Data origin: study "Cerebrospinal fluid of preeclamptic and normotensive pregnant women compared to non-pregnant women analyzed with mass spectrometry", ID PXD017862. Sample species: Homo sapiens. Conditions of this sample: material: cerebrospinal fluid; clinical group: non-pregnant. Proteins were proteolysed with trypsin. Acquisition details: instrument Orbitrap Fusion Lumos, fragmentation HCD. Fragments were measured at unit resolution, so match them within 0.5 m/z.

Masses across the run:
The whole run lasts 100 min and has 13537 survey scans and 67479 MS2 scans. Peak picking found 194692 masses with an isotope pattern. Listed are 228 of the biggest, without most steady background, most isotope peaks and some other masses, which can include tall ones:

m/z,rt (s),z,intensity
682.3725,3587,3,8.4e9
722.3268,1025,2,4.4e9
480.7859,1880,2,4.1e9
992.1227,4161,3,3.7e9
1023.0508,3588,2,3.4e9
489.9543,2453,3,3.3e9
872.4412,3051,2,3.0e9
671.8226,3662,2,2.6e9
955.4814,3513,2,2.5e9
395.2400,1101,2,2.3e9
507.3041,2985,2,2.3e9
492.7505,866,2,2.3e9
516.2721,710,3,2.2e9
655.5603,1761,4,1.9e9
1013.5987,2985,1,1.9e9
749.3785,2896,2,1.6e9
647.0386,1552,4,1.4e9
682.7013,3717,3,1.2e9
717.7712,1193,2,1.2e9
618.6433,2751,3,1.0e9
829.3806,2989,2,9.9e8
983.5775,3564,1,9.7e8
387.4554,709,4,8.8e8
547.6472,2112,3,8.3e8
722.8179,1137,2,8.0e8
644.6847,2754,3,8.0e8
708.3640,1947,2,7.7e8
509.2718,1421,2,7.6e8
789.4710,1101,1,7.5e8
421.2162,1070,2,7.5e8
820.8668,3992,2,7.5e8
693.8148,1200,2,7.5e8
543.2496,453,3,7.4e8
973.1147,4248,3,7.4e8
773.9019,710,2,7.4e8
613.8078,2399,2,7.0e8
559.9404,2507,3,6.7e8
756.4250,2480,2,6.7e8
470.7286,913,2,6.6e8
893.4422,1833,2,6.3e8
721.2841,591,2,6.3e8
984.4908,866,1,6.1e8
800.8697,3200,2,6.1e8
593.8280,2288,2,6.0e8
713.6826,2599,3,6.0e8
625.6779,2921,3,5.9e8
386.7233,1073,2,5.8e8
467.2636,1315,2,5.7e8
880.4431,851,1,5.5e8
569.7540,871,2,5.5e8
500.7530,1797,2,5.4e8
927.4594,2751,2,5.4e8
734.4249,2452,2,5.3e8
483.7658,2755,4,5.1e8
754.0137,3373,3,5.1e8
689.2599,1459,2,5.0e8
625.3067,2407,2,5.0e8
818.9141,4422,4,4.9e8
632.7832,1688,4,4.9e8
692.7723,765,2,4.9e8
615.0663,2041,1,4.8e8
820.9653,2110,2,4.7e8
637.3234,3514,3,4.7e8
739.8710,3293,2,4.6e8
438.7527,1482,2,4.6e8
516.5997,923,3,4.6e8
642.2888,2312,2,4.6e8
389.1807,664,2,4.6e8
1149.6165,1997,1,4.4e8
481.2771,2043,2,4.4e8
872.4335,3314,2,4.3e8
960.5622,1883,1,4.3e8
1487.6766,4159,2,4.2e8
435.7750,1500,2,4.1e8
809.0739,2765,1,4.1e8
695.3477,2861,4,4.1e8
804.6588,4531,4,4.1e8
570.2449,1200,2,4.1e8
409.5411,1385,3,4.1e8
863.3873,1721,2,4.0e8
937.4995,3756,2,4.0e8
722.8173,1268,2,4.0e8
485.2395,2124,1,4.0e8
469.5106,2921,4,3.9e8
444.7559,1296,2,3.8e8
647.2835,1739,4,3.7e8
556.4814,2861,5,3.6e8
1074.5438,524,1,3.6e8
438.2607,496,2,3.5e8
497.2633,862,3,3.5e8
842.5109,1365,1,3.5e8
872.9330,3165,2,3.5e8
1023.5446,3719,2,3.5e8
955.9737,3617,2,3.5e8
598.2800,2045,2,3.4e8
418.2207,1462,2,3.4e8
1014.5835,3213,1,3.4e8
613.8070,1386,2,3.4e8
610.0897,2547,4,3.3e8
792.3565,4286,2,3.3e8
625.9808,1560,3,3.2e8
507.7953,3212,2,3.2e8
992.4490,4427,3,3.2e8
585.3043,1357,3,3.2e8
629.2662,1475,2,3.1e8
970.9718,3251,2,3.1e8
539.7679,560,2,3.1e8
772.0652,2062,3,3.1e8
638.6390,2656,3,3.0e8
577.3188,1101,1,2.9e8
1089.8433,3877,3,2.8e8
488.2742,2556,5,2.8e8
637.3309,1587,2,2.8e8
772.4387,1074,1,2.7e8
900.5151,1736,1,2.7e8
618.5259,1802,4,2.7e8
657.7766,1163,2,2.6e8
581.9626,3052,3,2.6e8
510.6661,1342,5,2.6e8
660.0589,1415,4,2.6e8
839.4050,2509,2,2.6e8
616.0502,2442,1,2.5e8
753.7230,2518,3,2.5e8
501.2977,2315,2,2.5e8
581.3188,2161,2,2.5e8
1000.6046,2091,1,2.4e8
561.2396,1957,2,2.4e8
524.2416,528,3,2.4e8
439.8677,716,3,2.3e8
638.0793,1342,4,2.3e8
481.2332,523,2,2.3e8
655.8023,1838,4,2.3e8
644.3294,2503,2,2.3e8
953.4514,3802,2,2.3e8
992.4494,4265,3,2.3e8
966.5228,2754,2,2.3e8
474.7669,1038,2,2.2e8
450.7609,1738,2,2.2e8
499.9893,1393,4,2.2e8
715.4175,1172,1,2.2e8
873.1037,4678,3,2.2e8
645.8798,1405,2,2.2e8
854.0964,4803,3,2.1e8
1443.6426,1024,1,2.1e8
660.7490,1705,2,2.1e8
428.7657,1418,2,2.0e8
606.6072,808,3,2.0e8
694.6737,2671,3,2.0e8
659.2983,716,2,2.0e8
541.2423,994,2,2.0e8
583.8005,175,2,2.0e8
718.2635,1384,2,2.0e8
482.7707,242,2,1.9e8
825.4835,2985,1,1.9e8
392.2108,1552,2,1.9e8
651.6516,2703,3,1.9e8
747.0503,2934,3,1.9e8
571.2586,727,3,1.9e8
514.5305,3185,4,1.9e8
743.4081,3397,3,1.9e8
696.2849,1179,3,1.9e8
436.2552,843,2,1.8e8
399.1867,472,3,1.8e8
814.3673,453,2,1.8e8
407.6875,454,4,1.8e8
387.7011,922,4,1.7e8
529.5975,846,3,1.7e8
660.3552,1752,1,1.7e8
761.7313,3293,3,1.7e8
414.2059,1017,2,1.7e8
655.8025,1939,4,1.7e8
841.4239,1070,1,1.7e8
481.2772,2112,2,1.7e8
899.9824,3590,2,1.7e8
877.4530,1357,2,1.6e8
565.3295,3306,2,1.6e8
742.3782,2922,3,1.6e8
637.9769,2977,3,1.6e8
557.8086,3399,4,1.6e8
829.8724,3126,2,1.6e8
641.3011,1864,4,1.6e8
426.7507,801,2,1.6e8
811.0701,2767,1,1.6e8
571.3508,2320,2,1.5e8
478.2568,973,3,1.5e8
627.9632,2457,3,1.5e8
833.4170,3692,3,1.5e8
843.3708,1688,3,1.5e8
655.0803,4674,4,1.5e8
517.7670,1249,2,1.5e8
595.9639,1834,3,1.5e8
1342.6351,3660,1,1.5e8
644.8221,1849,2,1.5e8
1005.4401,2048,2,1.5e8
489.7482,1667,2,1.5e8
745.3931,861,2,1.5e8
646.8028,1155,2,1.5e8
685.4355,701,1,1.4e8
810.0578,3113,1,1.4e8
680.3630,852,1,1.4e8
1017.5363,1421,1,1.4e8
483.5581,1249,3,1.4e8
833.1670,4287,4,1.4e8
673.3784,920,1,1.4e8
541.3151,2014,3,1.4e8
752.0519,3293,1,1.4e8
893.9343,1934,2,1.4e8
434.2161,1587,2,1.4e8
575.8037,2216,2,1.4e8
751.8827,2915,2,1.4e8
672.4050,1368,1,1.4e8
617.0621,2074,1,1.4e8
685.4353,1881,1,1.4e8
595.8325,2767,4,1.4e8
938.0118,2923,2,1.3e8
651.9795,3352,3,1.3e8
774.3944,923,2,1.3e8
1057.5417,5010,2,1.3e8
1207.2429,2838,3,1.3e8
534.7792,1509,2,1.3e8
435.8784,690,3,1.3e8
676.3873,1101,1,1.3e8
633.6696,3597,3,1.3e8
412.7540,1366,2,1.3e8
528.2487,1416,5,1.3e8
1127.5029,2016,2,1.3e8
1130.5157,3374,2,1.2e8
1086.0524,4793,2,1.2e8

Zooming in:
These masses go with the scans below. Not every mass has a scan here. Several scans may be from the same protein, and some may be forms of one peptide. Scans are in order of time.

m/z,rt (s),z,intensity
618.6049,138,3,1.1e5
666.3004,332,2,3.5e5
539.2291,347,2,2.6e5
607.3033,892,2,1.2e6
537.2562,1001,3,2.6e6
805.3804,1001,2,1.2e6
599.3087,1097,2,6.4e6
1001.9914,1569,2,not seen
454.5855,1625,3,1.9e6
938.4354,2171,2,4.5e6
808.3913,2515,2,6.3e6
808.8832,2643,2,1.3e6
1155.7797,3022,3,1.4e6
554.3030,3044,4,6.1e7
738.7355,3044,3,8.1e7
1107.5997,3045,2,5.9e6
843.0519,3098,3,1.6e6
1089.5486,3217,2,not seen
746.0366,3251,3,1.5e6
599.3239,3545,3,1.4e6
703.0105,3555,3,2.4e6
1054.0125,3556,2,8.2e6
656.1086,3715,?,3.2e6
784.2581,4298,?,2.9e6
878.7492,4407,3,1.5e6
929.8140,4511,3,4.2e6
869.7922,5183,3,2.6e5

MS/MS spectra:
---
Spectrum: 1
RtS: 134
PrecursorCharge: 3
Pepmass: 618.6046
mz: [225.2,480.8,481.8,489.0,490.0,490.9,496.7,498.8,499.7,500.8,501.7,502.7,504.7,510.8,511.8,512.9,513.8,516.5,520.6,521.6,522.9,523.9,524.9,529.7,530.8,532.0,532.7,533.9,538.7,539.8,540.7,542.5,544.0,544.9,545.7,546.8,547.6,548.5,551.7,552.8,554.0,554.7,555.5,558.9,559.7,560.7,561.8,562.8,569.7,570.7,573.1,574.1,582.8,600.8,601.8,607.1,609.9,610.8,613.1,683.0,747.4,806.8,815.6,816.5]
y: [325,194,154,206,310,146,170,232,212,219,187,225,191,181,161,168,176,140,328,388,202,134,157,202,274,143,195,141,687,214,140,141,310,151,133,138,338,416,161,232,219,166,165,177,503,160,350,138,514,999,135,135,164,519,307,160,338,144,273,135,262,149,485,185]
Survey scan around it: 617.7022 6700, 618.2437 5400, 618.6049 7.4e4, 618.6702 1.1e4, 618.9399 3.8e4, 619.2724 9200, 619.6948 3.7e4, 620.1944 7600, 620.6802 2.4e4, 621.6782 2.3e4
Peak annotations: 747.4 y(6); 683.0 y(12)²⁺; 815.6 y(14)²⁺ +HQ; 544.0 y(14)³⁺; 225.2 b(2) +SH; 490.0 b(9)²⁺; 609.9 b(11)-H2O²⁺
Call: SHHQDGSDNEEEVSKR
P(correct): 0.90
Close rivals: none
Source protein: Proenkephalin-A (PENK, P01210)

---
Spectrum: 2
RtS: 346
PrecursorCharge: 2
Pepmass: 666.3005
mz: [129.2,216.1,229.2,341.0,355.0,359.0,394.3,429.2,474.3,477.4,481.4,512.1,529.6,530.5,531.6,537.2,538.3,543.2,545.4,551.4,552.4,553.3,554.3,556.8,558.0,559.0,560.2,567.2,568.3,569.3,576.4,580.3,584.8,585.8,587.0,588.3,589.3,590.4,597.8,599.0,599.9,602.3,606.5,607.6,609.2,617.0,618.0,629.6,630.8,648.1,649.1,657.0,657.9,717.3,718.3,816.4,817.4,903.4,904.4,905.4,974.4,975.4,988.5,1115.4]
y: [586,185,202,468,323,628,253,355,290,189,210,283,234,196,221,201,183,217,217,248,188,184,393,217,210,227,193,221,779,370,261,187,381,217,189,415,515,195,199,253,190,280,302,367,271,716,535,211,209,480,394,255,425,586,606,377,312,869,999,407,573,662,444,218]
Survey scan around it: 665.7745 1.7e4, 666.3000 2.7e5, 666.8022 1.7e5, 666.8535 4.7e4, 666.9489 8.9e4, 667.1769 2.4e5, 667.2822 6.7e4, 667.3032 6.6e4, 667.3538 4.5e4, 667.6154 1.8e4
Peak annotations: 474.3 y(5); 588.3 y(6) +N; 717.3 y(7) +E; 816.4 y(8) +V; 903.4 y(9) +S; 974.4 y(10) +A; 609.2 y(12)²⁺ +NQ(deam); 229.2 b(3) +GGN; 429.2 b(5) +Q(deam)A
Call: GGNQ(deam)ASVENGNAGR
P(correct): 0.80
Close rivals: GGNQASVEN(deam)GNAGR [0.10]; GGN(deam)QASVENGNAGR [0.05]
Same sequence; the site is what is uncertain.
Source protein: Extracellular superoxide dismutase [Cu-Zn] (SOD3, P08294)

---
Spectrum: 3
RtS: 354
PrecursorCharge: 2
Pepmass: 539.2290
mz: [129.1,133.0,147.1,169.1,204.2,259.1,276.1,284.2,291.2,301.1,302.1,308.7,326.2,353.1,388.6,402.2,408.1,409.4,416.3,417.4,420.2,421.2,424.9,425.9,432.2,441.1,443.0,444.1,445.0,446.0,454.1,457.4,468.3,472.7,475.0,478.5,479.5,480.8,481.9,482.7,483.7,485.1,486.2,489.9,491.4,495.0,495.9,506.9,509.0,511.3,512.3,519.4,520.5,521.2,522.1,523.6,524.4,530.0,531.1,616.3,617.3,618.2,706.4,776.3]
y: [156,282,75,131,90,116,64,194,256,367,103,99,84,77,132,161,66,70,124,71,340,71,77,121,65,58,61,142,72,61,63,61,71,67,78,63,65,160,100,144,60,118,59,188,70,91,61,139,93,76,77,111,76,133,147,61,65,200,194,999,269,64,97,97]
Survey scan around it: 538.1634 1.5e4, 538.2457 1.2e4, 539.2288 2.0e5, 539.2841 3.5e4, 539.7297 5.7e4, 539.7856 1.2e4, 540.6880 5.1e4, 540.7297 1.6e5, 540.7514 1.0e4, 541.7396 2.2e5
Peak annotations: 147.1 y(1) +K; 204.2 y(2) +G; 291.2 y(3) +S; 420.2 y(4) +Q(deam); 519.4 y(5) +V; 616.3 y(6) +P; 308.7 y(6)²⁺; 776.3 y(7) +C(cam); 129.1 y(1)-H2O; 402.2 y(4)-H2O; 169.1 b(2)-H2O; 284.2 b(3)-H2O; 444.1 b(4)-H2O; 421.2 y(4) iso1; 617.3 y(6) iso1
Call: EGDC(cam)PVQ(deam)SGK
P(correct): 0.99
Close rivals: none
Source protein: Kininogen-1 (KNG1, P01042)

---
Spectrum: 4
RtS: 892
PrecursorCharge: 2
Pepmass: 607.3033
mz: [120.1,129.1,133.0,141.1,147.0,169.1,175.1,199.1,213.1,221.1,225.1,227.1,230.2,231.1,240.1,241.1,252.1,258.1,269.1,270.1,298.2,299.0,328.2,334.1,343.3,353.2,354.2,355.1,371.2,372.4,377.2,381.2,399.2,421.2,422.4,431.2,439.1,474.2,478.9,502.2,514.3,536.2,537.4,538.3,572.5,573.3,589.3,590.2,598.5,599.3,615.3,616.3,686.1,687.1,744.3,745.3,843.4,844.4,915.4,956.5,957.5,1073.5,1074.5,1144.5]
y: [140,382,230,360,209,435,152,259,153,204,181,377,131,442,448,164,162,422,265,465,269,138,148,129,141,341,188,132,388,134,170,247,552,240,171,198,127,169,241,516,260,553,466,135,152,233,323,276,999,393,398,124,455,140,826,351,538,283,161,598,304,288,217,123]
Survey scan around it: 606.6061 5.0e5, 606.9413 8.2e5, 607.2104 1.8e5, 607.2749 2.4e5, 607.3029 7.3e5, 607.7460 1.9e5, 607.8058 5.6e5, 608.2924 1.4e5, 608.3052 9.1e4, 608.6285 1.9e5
Peak annotations: 175.1 y(1) +R; 377.2 y(3) +MA; 514.3 y(4) +H; 615.3 y(5) +T; 744.3 y(6) +E; 843.4 y(7) +V; 956.5 y(8) +L; 478.9 y(8)²⁺; 258.1 b(2) +QQ(deam); 371.2 b(3) +L; 240.1 b(2)-H2O; 353.2 b(3)-H2O; 230.2 a(2); 343.3 a(3); 598.5 parent-H2O²⁺; 372.4 b(3) iso1; 616.3 y(5) iso1; 745.3 y(6) iso1; 844.4 y(7) iso1; 957.5 y(8) iso1
Call: QQ(deam)LVETHMAR
P(correct): 0.70
Close rivals: Q(deam)QLVETHMAR [0.30]
Same sequence; the site is what is uncertain.
Source protein: Amyloid-beta precursor protein (APP, P05067)

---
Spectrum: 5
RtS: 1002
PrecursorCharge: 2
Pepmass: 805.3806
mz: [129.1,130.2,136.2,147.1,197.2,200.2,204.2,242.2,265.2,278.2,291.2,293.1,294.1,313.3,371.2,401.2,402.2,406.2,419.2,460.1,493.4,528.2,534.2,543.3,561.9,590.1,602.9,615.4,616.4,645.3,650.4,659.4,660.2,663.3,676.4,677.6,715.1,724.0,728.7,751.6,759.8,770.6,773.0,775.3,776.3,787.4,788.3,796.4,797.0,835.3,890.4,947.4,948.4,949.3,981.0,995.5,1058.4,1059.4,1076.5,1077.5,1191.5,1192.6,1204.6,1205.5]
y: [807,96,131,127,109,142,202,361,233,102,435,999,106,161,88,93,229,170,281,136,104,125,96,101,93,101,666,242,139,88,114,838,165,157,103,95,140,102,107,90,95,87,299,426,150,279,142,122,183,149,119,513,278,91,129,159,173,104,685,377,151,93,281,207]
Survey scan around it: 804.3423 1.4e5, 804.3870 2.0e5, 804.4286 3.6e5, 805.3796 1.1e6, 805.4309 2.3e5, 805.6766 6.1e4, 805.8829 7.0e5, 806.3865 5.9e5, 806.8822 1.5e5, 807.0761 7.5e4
Against scan 3, the neutral mass is about 532.30 Da heavier. Shared peaks include scan 3's y(1), y(2) and y(3).
Peak annotations: 147.1 y(1) +K; 204.2 y(2) +G; 291.2 y(3) +S; 419.2 y(4) +Q; 615.4 y(6) +PV; 775.3 y(7) +C(cam); 890.4 y(8) +D; 947.4 y(9) +G; 1076.5 y(10) +E; 1204.6 y(11) +K; 602.9 y(11)²⁺; 659.4 y(12)²⁺ +I; 293.1 b(2) +YE; 406.2 b(3) +I; 534.2 b(4) +K; 663.3 b(5) +E; 835.3 b(7) +GD; 995.5 b(8) +C(cam); 1191.5 b(10) +PV; 129.1 y(1)-H2O; 401.2 y(4)-H2O; 402.2 y(4)-NH3; 1058.4 y(10)-H2O; 645.3 b(5)-H2O; 265.2 a(2); 796.4 parent-H2O²⁺; 776.3 y(7) iso1; 948.4 y(9) iso1; 1077.5 y(10) iso1; 1192.6 b(10) iso1; 1205.5 y(11) iso1
Call: YEIKEGDC(cam)PVQSGK
P(correct): 0.99
Close rivals: none
Source protein: Kininogen-1 (KNG1, P01042)

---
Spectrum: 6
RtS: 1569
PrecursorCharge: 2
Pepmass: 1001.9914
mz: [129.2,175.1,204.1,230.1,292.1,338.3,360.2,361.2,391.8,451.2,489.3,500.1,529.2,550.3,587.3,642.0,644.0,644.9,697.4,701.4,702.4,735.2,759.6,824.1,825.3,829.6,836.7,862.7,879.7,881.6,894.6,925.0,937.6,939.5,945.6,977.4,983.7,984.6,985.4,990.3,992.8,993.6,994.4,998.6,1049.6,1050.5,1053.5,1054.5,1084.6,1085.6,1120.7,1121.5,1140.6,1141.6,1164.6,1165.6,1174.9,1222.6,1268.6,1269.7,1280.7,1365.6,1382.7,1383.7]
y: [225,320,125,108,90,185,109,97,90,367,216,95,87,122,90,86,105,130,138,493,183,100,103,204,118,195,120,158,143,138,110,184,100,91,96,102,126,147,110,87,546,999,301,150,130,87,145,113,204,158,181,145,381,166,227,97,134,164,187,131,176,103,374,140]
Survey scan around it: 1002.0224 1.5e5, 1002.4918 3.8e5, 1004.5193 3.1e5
Peak annotations: 175.1 y(1) +R; 338.3 y(2) +Y; 451.2 y(3) +L; 550.3 y(4) +V; 697.4 y(5) +F; 939.5 y(7) +NQ; 1053.5 y(8) +N; 1140.6 y(9) +S; 1268.6 y(10) +Q; 1382.7 y(11) +N; 292.1 b(2) +KY; 1365.6 y(11)-NH3; 992.8 parent-H2O²⁺; 1054.5 y(8) iso1; 1141.6 y(9) iso1; 1269.7 y(10) iso1; 1383.7 y(11) iso1
Call: KYNSQNQSNNQFVLYR
P(correct): 0.99
Close rivals: none
Source protein: Kininogen-1 (KNG1, P01042)

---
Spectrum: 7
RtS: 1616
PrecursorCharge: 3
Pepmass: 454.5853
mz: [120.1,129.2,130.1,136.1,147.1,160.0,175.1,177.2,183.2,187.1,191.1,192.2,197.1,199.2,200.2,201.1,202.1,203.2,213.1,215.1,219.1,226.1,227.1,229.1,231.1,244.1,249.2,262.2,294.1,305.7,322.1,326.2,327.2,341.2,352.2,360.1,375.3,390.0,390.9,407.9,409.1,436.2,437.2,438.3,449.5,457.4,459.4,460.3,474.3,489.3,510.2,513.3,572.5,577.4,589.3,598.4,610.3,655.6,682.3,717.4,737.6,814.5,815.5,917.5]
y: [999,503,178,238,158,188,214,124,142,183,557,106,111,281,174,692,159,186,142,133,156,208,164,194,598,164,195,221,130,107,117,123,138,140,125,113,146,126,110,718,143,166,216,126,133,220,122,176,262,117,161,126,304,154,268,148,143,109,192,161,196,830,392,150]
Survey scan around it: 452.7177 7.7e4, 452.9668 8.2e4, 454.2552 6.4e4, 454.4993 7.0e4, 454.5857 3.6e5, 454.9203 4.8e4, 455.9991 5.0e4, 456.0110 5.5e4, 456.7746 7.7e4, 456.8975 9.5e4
Peak annotations: 175.1 y(1) +R; 375.3 y(3) +TV; 474.3 y(4) +V; 589.3 y(5) +D; 717.4 y(6) +K; 814.5 y(7) +P; 407.9 y(7)²⁺; 457.4 y(8)²⁺ +V; 572.5 y(10)²⁺ +TE; 219.1 b(2) +AF; 201.1 b(2)-H2O; 191.1 a(2); 120.1 immonium F; 815.5 y(7) iso1
Call: AFTEVPKDVTVR
P(correct): 0.99
Close rivals: none
Source protein: V-set and transmembrane domain-containing protein 2B (VSTM2B, A6NLU5)

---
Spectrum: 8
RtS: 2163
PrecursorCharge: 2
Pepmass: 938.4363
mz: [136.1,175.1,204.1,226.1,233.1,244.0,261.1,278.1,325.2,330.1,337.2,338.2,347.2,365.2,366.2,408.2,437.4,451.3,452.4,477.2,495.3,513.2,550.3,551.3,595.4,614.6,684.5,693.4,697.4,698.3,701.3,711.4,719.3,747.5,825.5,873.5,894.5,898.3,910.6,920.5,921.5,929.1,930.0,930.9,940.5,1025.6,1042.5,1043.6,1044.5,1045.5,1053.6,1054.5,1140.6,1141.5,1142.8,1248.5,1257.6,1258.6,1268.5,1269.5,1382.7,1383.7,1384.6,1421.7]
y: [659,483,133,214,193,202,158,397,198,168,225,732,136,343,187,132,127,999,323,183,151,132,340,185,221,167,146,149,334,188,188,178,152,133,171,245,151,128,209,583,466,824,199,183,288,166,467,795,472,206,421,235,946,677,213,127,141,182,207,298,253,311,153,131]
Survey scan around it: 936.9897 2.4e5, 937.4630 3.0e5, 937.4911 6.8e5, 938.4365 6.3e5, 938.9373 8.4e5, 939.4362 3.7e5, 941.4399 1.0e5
Peak annotations: 175.1 y(1) +R; 338.2 y(2) +Y; 451.3 y(3) +L; 550.3 y(4) +V; 697.4 y(5) +F; 825.5 y(6) +Q; 940.5 y(7) +N(deam); 1141.5 y(9) +SN; 1269.5 y(10) +Q; 1383.7 y(11) +N; 278.1 b(2) +YN; 365.2 b(3) +S; 747.5 y(12)-H2O²⁺; 261.1 b(2)-NH3; 347.2 b(3)-H2O; 337.2 a(3); 929.1 parent-H2O²⁺; 452.4 y(3) iso1; 698.3 y(5) iso1; 1384.6 y(11) iso1
Call: YNSQNQSNN(deam)QFVLYR
P(correct): 0.30
Close rivals: YNSQ(deam)NQSNNQFVLYR [0.25]; YNSQNQ(deam)SNNQFVLYR [0.20]; YNSQN(deam)QSNNQFVLYR [0.10]
Same sequence; the site is what is uncertain.
Source protein: Kininogen-1 (KNG1, P01042)

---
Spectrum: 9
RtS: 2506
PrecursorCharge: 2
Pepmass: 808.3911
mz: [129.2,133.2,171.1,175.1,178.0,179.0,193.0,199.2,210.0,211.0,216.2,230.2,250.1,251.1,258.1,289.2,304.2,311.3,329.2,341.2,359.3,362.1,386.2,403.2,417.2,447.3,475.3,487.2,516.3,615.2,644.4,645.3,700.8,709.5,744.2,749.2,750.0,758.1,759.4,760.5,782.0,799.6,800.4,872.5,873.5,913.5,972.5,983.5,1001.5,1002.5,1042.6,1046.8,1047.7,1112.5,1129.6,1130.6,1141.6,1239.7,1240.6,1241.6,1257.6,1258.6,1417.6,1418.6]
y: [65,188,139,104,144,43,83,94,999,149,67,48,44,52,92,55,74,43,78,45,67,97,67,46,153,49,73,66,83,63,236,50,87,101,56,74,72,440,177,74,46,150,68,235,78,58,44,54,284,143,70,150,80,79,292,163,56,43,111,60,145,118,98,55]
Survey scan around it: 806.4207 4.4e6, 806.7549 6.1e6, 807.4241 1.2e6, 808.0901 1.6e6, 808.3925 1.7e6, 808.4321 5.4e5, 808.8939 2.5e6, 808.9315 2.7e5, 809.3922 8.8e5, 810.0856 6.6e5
Peak annotations: 175.1 y(1) +R; 304.2 y(2) +E; 417.2 y(3) +L; 516.3 y(4) +V; 644.4 y(5) +Q; 759.4 y(6) +D; 872.5 y(7) +L; 1001.5 y(8) +E; 1129.6 y(9) +Q; 1257.6 y(10) +Q; 1417.6 y(11) +C(cam); 709.5 y(11)²⁺; 758.1 y(12)²⁺ +P; 199.2 b(2) +TP; 359.3 b(3) +C(cam); 487.2 b(4) +Q; 615.2 b(5) +Q; 744.2 b(6) +E; 972.5 b(8) +LD; 983.5 y(8)-H2O; 1112.5 y(9)-NH3; 1239.7 y(10)-H2O; 1240.6 y(10)-NH3; 341.2 b(3)-H2O; 171.1 a(2); 799.6 parent-H2O²⁺; 645.3 y(5) iso1; 760.5 y(6) iso1; 873.5 y(7) iso1; 1002.5 y(8) iso1; 1130.6 y(9) iso1; 1241.6 y(10)-NH3 iso1; 1258.6 y(10) iso1; 1418.6 y(11) iso1
Call: TPC(cam)QQELDQVLER
P(correct): 0.99
Close rivals: none
Source protein: Insulin-like growth factor-binding protein 2 (IGFBP2, P18065)

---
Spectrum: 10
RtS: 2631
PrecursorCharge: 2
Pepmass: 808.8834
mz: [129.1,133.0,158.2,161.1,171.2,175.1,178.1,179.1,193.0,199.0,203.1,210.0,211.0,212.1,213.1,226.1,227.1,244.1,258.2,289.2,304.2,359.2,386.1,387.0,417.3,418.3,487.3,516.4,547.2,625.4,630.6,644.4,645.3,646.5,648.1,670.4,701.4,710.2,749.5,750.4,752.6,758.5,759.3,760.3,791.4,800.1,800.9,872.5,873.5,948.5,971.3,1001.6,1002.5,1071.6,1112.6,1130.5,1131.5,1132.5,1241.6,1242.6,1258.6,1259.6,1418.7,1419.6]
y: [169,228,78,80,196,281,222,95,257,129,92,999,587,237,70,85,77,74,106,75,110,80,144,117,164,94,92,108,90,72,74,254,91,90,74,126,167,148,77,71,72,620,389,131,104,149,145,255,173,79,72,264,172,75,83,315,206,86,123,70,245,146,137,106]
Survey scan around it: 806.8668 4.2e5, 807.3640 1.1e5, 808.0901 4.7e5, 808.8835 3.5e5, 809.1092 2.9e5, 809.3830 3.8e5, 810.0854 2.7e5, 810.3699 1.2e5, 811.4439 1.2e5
Relative to scan 9, this peptide measures about 0.98 Da heavier. The peaks in common include scan 9's y(2), y(3), y(4), y(5), y(6), y(7), y(8) and y(12)²⁺.
Peak annotations: 175.1 y(1) +R; 304.2 y(2) +E; 417.3 y(3) +L; 516.4 y(4) +V; 644.4 y(5) +Q; 759.3 y(6) +D; 872.5 y(7) +L; 1001.6 y(8) +E; 1130.5 y(9) +Q(deam); 1258.6 y(10) +Q; 1418.7 y(11) +C(cam); 758.5 y(12)²⁺ +P; 199.0 b(2) +TP; 359.2 b(3) +C(cam); 487.3 b(4) +Q; 158.2 y(1)-NH3; 1112.6 y(9)-H2O; 1241.6 y(10)-NH3; 749.5 y(12)-H2O²⁺; 171.2 a(2); 800.1 parent-H2O²⁺; 645.3 y(5) iso1; 760.3 y(6) iso1; 873.5 y(7) iso1; 1002.5 y(8) iso1; 1131.5 y(9) iso1; 1242.6 y(10)-NH3 iso1; 1259.6 y(10) iso1; 1419.6 y(11) iso1
Call: TPC(cam)QQ(deam)ELDQVLER
P(correct): 0.70
Close rivals: TPC(cam)QQELDQ(deam)VLER [0.20]
Same sequence; the site is what is uncertain.
Source protein: Insulin-like growth factor-binding protein 2 (IGFBP2, P18065)

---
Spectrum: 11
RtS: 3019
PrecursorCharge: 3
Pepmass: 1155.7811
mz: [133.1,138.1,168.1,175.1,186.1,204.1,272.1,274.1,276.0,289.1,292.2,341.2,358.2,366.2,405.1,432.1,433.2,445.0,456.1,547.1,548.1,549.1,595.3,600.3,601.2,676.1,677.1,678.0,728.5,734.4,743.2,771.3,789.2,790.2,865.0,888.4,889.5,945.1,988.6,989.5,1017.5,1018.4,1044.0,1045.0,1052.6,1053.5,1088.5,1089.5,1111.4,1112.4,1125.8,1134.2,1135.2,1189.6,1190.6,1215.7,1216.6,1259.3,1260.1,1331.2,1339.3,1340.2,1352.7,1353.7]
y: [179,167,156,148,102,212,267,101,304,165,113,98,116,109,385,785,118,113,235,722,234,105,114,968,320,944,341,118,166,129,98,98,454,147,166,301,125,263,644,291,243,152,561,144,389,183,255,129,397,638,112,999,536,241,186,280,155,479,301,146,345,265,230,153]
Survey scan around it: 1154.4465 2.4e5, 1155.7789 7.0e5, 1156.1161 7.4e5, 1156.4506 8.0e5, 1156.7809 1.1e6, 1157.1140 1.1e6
Peak annotations: 175.1 y(1) +R; 276.0 y(2) +T; 600.3 y(5) +PQV; 728.5 y(6) +K; 888.4 y(7) +C(cam); 445.0 y(7)²⁺; 1017.5 y(8) +E; 1088.5 y(9) +A; 1189.6 y(10) +T; 595.3 y(10)²⁺; 1352.7 y(11) +Y; 734.4 y(12)²⁺ +D; 865.0 y(14)²⁺ +C(cam)T; 945.1 y(15)²⁺ +C(cam); 988.6 y(16)²⁺ +S; 1052.6 y(17)²⁺ +Q; 1134.2 y(18)²⁺ +Y; 1215.7 y(19)²⁺ +Y; 1259.3 y(20)²⁺ +S; 1339.3 y(21)²⁺ +C(cam); 272.1 b(2) +C(pyrocam)Q; 432.1 b(3) +C(cam); 547.1 b(4) +D; 676.1 b(5) +E; 789.2 b(6) +L; 358.2 y(3)-NH3; 771.3 b(6)-H2O; 433.2 b(3) iso1; 548.1 b(4) iso1; 601.2 y(5) iso1; 677.1 b(5) iso1; 790.2 b(6) iso1; 889.5 y(7) iso1; 1018.4 y(8) iso1; 1089.5 y(9) iso1; 1190.6 y(10) iso1; 1353.7 y(11) iso1
Call: C(pyrocam)QC(cam)DELC(cam)SYYQSC(cam)C(cam)TDYTAEC(cam)KPQVTR
P(correct): 0.75
Close rivals: none
Source protein: Vitronectin (VTN, P04004), if the peptide is right

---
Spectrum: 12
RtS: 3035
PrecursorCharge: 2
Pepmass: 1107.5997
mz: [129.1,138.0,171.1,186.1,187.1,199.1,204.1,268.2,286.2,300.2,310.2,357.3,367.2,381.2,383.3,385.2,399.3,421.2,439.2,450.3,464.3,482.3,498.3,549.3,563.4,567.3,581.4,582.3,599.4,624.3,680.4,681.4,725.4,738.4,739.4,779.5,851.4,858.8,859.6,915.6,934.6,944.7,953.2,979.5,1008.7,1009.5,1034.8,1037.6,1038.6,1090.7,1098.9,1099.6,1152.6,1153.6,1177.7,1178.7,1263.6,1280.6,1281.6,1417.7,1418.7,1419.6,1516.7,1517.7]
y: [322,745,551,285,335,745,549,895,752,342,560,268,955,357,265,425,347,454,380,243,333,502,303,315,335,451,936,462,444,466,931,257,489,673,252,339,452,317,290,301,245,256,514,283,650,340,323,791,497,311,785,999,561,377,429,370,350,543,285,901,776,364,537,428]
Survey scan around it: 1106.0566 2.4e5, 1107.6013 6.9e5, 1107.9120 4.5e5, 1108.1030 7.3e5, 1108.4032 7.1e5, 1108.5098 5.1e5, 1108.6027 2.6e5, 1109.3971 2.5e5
Peak annotations: 310.2 y(2) +YK; 439.2 y(3) +E; 567.3 y(4) +K; 624.3 y(5) +G; 738.4 y(6) +N; 851.4 y(7) +L; 1037.6 y(8) +W; 1152.6 y(9) +D; 1280.6 y(10) +Q; 1417.7 y(11) +H; 1516.7 y(12) +V; 858.8 y(14)²⁺ +TV; 915.6 y(15)²⁺ +L; 1008.7 y(17)²⁺ +SV; 199.1 b(2) +VV; 286.2 b(3) +S; 385.2 b(4) +V; 498.3 b(5) +L; 599.4 b(6) +T; 934.6 b(9) +VVH; 1177.7 b(11) +QD; 129.1 y(1)-H2O; 268.2 b(3)-H2O; 367.2 b(4)-H2O; 581.4 b(6)-H2O; 779.5 b(8)-H2O; 171.1 a(2); 357.3 a(4); 1098.9 parent-H2O²⁺; 582.3 b(6)-H2O iso1; 739.4 y(6) iso1; 1038.6 y(8) iso1; 1153.6 y(9) iso1; 1178.7 b(11) iso1; 1281.6 y(10) iso1; 1418.7 y(11) iso1; 1517.7 y(12) iso1
Call: VVSVLTVVHQDWLNGKEYK
P(correct): 0.99
Close rivals: none
Source protein: Immunoglobulin heavy constant gamma 2 (IGHG2, P01859)

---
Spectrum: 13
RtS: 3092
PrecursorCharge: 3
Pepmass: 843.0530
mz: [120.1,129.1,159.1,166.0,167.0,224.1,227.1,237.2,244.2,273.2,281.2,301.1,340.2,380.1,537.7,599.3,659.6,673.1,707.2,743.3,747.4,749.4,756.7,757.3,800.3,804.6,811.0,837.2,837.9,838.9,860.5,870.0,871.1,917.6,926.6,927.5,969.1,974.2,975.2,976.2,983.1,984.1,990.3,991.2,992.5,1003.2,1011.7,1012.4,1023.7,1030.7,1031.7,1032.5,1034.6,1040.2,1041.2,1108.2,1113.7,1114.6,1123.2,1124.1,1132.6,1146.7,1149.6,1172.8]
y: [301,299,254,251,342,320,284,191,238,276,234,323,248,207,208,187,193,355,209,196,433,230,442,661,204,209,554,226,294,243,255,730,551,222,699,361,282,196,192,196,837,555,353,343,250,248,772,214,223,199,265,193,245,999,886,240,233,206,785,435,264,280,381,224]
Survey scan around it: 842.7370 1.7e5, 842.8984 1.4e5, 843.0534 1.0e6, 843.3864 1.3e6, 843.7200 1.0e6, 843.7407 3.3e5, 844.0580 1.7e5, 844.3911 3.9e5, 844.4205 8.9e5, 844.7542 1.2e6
Peak annotations: 244.2 y(2) +PK; 1113.7 y(10); 747.4 y(13)²⁺ +HN(deam)K; 926.6 y(16)²⁺ +QTE; 990.3 y(17)²⁺ +Q; 800.3 y(20)³⁺ +WMT; 1034.6 b(8); 1023.7 b(17)²⁺; 129.1 y(1)-H2O; 227.1 y(2)-NH3; 917.6 y(16)-H2O²⁺; 159.1 immonium W; 1114.6 y(10) iso1
Call: EWMTQQTEHN(deam)KEKTESGTHPK
P(correct): 0.30
Close rivals: EWMTQQ(deam)TEHNKEKTESGTHPK [0.10]
Same sequence; the site is what is uncertain.
Source protein: ATP-dependent RNA helicase SUPV3L1, mitochondrial (SUPV3L1, Q8IYB8), if the peptide is right

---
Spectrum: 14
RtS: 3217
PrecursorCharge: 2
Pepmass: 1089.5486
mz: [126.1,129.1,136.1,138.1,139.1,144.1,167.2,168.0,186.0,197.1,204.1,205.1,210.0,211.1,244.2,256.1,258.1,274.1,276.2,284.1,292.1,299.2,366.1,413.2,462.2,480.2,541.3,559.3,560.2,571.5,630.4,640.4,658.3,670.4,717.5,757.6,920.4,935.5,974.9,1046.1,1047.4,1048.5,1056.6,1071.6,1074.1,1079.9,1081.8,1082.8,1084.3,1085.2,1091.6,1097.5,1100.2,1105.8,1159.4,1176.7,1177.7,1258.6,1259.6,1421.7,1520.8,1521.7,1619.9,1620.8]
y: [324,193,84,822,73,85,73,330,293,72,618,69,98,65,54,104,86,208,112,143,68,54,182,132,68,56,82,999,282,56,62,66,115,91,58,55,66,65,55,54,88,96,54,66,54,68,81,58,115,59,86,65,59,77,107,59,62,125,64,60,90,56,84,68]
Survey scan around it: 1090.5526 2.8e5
Peak annotations: 276.2 y(2) +EK; 462.2 y(3) +W; 559.3 y(4) +P; 658.3 y(5) +V; 757.6 y(6) +V; 920.4 y(7) +Y; 299.2 b(3) +KLG; 480.2 b(9)²⁺; 1159.4 b(11) +AE; 1258.6 b(12) +V; 1421.7 b(13) +Y; 1520.8 b(14) +V; 1619.9 b(15) +V; 129.1 y(1)-H2O; 258.1 y(2)-H2O; 541.3 y(4)-H2O; 640.4 y(5)-H2O; 136.1 immonium Y; 560.2 y(4) iso1; 1259.6 b(12) iso1; 1521.7 b(14) iso1; 1620.8 b(15) iso1
Call: KLGQSLDCNAEVYVVPWEK
P(correct): 0.98
Close rivals: none
Source protein: Kininogen-1 (KNG1, P01042)

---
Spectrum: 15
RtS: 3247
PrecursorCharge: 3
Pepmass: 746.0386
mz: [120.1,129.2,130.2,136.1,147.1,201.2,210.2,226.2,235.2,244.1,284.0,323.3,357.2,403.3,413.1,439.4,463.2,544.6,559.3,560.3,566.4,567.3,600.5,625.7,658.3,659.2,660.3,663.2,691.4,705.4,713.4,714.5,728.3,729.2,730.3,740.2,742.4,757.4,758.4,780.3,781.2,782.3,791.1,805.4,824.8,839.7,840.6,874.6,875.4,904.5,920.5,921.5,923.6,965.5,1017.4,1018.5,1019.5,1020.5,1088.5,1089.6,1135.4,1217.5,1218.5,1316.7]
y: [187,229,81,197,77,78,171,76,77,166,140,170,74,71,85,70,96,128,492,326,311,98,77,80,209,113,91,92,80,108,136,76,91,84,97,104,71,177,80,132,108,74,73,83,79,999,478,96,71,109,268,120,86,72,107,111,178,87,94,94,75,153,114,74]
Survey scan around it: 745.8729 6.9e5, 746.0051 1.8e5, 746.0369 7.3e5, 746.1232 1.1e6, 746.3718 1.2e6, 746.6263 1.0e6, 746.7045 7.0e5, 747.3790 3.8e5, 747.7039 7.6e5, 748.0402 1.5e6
Against scan 14, this peptide measures about 58.01 Da heavier. Recurring here: that scan's y(4), y(5), y(6) and y(7). Moved by the same mass: scan 14's b(11) to 1217.5.
Peak annotations: 147.1 y(1) +K; 559.3 y(4) +PWE; 658.3 y(5) +V; 757.4 y(6) +V; 920.5 y(7) +Y; 1019.5 y(8) +V; 805.4 y(13)²⁺; 742.4 b(7); 1017.4 b(9) +C(cam)N(deam); 1088.5 b(10) +A; 1217.5 b(11) +E; 839.7 b(15)²⁺; 129.2 y(1)-H2O; 600.5 b(11)-H2O²⁺; 136.1 immonium Y; 659.2 y(5) iso1; 758.4 y(6) iso1; 921.5 y(7) iso1; 1020.5 y(8) iso1; 1218.5 b(11) iso1
Call: KLGQSLDC(cam)N(deam)AEVYVVPWEK
P(correct): 0.95
Close rivals: none
Source protein: Kininogen-1 (KNG1, P01042)

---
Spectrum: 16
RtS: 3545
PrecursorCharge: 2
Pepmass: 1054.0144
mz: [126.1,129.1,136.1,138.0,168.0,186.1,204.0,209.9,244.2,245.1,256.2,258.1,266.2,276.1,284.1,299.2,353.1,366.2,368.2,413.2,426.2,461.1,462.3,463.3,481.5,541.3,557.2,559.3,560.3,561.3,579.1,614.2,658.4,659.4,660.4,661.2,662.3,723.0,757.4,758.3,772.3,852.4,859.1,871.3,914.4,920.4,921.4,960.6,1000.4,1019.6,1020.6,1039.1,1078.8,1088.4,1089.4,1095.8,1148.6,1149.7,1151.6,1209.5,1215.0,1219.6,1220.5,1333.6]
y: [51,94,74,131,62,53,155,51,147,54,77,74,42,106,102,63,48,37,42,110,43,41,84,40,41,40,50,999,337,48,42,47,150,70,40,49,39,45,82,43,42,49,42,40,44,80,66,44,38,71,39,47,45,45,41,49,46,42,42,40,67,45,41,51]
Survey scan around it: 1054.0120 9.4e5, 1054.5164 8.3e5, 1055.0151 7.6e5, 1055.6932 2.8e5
Relative to scan 14, the neutral mass is about 71.07 Da lighter. The peaks in common include scan 14's y(2), y(3), y(4), y(5), y(6) and y(7). Shifted by that mass: that scan's b(11) to 1088.4 (b(10) here).
Peak annotations: 276.1 y(2) +EK; 462.3 y(3) +W; 559.3 y(4) +P; 658.4 y(5) +V; 757.4 y(6) +V; 920.4 y(7) +Y; 1019.6 y(8) +V; 1148.6 y(9) +E; 1219.6 y(10) +A; 299.2 b(3) +LGQ; 614.2 b(6) +SLD; 1088.4 b(10); 129.1 y(1)-H2O; 258.1 y(2)-H2O; 541.3 y(4)-H2O; 368.2 b(4)-H2O; 871.3 b(8)-NH3; 136.1 immonium Y; 560.3 y(4) iso1; 659.4 y(5) iso1; 758.3 y(6) iso1; 1020.6 y(8) iso1; 1149.7 y(9) iso1; 1220.5 y(10) iso1
Call: LGQSLDC(cam)NAEVYVVPWEK
P(correct): 0.99
Close rivals: none
Source protein: Kininogen-1 (KNG1, P01042)

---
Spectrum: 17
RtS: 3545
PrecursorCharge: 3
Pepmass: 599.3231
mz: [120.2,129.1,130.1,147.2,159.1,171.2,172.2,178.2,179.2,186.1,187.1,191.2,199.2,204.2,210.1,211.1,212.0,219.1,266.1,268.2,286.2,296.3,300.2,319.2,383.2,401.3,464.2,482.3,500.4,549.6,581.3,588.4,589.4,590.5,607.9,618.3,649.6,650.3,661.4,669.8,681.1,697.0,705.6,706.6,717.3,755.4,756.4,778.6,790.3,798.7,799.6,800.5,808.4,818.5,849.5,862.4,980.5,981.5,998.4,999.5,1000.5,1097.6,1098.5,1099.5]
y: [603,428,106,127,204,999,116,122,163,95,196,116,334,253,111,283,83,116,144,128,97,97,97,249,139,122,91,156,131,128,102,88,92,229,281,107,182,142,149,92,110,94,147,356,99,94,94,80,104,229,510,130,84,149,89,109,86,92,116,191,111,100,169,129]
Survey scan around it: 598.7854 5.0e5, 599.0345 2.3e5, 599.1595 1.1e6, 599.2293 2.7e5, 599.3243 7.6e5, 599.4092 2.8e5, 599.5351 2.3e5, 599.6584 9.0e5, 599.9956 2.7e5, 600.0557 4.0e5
Compared with scan 12, this peptide measures about 418.24 Da lighter. Shared peaks include scan 12's b(2) and b(3). Shifted by that mass, divided by the ion's charge: scan 12's y(10) to 862.4 (y(7) here), y(11) to 999.5 (y(8) here), y(12) to 1098.5 (y(9) here), y(15)²⁺ to 706.6 (y(12)²⁺ here), y(17)²⁺ to 799.6 (y(14)²⁺ here).
Peak annotations: 147.2 y(1) +K; 204.2 y(2) +G; 319.2 y(3) +N(deam); 618.3 y(5) +WL; 862.4 y(7) +Q(deam)D; 999.5 y(8) +H; 500.4 y(8)²⁺; 1098.5 y(9) +V; 706.6 y(12)²⁺ +LTV; 799.6 y(14)²⁺ +SV; 199.2 b(2) +VV; 286.2 b(3) +S; 129.1 y(1)-H2O; 186.1 y(2)-H2O; 187.1 y(2)-NH3; 171.2 a(2); 159.1 immonium W; 1000.5 y(8) iso1; 1099.5 y(9) iso1
Call: VVSVLTVVHQ(deam)DWLN(deam)GK
P(correct): 0.95
Close rivals: none
Source protein: Immunoglobulin heavy constant gamma 2 (IGHG2, P01859)

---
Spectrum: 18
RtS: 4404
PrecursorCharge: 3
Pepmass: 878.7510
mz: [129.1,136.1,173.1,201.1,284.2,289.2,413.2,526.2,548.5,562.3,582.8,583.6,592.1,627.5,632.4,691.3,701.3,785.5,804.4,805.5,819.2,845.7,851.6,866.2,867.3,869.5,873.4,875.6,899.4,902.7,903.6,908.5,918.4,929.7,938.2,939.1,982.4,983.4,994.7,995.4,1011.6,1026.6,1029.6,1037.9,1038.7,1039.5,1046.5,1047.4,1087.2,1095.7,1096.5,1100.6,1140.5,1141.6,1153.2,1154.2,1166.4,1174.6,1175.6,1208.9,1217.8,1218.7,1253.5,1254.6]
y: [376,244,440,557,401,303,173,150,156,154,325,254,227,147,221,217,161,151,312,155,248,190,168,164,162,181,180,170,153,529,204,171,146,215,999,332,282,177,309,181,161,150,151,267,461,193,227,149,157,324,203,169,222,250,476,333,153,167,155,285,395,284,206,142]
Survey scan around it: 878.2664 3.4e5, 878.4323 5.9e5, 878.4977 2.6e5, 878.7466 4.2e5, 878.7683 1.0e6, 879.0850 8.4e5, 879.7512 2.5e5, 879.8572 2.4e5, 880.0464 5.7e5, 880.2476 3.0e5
Peak annotations: 289.2 y(2) +NR; 562.3 y(5) +TGD; 691.3 y(6) +E; 804.4 y(7) +L; 1046.5 y(9) +EL; 1174.6 y(10) +K; 701.3 y(12)²⁺ +LL; 845.7 y(15)²⁺ +SSD; 902.7 y(16)²⁺ +N; 938.2 y(17)²⁺ +A; 994.7 y(18)²⁺ +L; 1037.9 y(19)²⁺ +S; 1095.7 y(20)²⁺ +D; 1153.2 y(21)²⁺ +D; 1217.8 y(22)²⁺ +E; 201.1 b(2) +AE; 899.4 y(8)-H2O; 173.1 a(2); 805.5 y(7) iso1; 1047.4 y(9) iso1; 1175.6 y(10) iso1
Call: AEEDDSLANSSDLLKELLETGDNR
P(correct): 0.99
Close rivals: none
Source protein: Proenkephalin-A (PENK, P01210)

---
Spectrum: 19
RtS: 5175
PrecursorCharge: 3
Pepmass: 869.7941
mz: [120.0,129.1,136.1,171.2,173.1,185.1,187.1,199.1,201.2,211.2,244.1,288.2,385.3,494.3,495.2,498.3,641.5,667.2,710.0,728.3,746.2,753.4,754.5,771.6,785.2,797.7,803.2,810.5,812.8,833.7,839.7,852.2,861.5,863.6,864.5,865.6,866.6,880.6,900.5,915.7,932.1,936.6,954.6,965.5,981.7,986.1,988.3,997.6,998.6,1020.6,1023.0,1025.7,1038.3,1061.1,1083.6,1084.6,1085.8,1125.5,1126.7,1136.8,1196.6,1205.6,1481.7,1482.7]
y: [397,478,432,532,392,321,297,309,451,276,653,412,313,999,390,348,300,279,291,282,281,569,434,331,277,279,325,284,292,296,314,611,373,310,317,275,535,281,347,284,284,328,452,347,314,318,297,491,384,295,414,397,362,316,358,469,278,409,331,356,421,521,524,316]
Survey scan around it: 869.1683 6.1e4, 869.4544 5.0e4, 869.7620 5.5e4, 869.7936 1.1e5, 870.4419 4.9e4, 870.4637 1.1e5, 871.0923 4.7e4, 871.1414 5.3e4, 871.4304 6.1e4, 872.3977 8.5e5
Peak annotations: 199.1 y(3)²⁺ +HLK; 494.3 y(4) +P; 753.4 y(7) +SGD; 866.6 y(8) +L; 997.6 y(9) +M; 1125.5 y(10) +Q; 1481.7 y(14); 954.6 y(18)²⁺; 803.2 y(23)³⁺; 201.2 b(2) +VT; 288.2 b(3) +S; 900.5 b(9); 129.1 y(1)-H2O; 498.3 b(5)-H2O; 173.1 a(2); 495.2 y(4) iso1; 998.6 y(9) iso1; 1482.7 y(14) iso1
Call: VTSEVALAEILGADLQMLSGDPHLK
P(correct): 0.99
Close rivals: none
Source protein: Retinol-binding protein 3 (RBP3, P10745)

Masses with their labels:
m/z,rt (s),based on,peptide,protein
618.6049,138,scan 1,SHHQDGSDNEEEVSKR,PENK
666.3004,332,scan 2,GGNQ(deam)ASVENGNAGR (site uncertain),SOD3
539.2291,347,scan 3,EGDC(cam)PVQ(deam)SGK,KNG1
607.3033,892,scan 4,QQ(deam)LVETHMAR (site uncertain),APP
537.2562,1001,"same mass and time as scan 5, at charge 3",YEIKEGDC(cam)PVQSGK,KNG1
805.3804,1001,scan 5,YEIKEGDC(cam)PVQSGK,KNG1
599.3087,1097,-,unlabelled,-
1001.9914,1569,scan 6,KYNSQNQSNNQFVLYR,KNG1
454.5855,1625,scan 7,AFTEVPKDVTVR,VSTM2B
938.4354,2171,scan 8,YNSQNQSNN(deam)QFVLYR (site uncertain),KNG1
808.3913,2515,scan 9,TPC(cam)QQELDQVLER,IGFBP2
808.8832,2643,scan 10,TPC(cam)QQ(deam)ELDQVLER (site uncertain),IGFBP2
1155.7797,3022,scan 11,C(pyrocam)QC(cam)DELC(cam)SYYQSC(cam)C(cam)TDYTAEC(cam)KPQVTR (uncertain),"VTN, if the peptide is right"
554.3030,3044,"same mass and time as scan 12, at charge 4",VVSVLTVVHQDWLNGKEYK,IGHG2
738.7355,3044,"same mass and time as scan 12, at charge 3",VVSVLTVVHQDWLNGKEYK,IGHG2
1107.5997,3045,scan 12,VVSVLTVVHQDWLNGKEYK,IGHG2
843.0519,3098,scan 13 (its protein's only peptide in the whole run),EWMTQQTEHN(deam)KEKTESGTHPK (only a guess),"SUPV3L1, if the peptide is right (rests on one peptide)"
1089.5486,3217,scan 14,KLGQSLDCNAEVYVVPWEK,KNG1
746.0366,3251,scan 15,KLGQSLDC(cam)N(deam)AEVYVVPWEK,KNG1
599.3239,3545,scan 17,VVSVLTVVHQ(deam)DWLN(deam)GK,IGHG2
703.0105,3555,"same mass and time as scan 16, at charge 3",LGQSLDC(cam)NAEVYVVPWEK,KNG1
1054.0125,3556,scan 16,LGQSLDC(cam)NAEVYVVPWEK,KNG1
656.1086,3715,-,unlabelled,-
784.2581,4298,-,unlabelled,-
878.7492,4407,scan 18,AEEDDSLANSSDLLKELLETGDNR,PENK
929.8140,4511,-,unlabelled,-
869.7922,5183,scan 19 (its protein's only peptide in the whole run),VTSEVALAEILGADLQMLSGDPHLK,RBP3 (rests on one peptide)

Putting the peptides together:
- Scans 1 and 18: 2 peptides of Proenkephalin-A (PENK, P01210). These scans cover residues 144-167 and 170-185 of its 267 residues.
- Scans 3, 5, 6, 8, 14, 15 and 16: 6 peptides of Kininogen-1 (KNG1, P01042). These scans cover residues 43-58, 76-89 and 344-362 of its 644 residues.
- Scans 12 and 17: 2 peptides of Immunoglobulin heavy constant gamma 2 (IGHG2, P01859). These scans cover residues 181-199 of its 395 residues.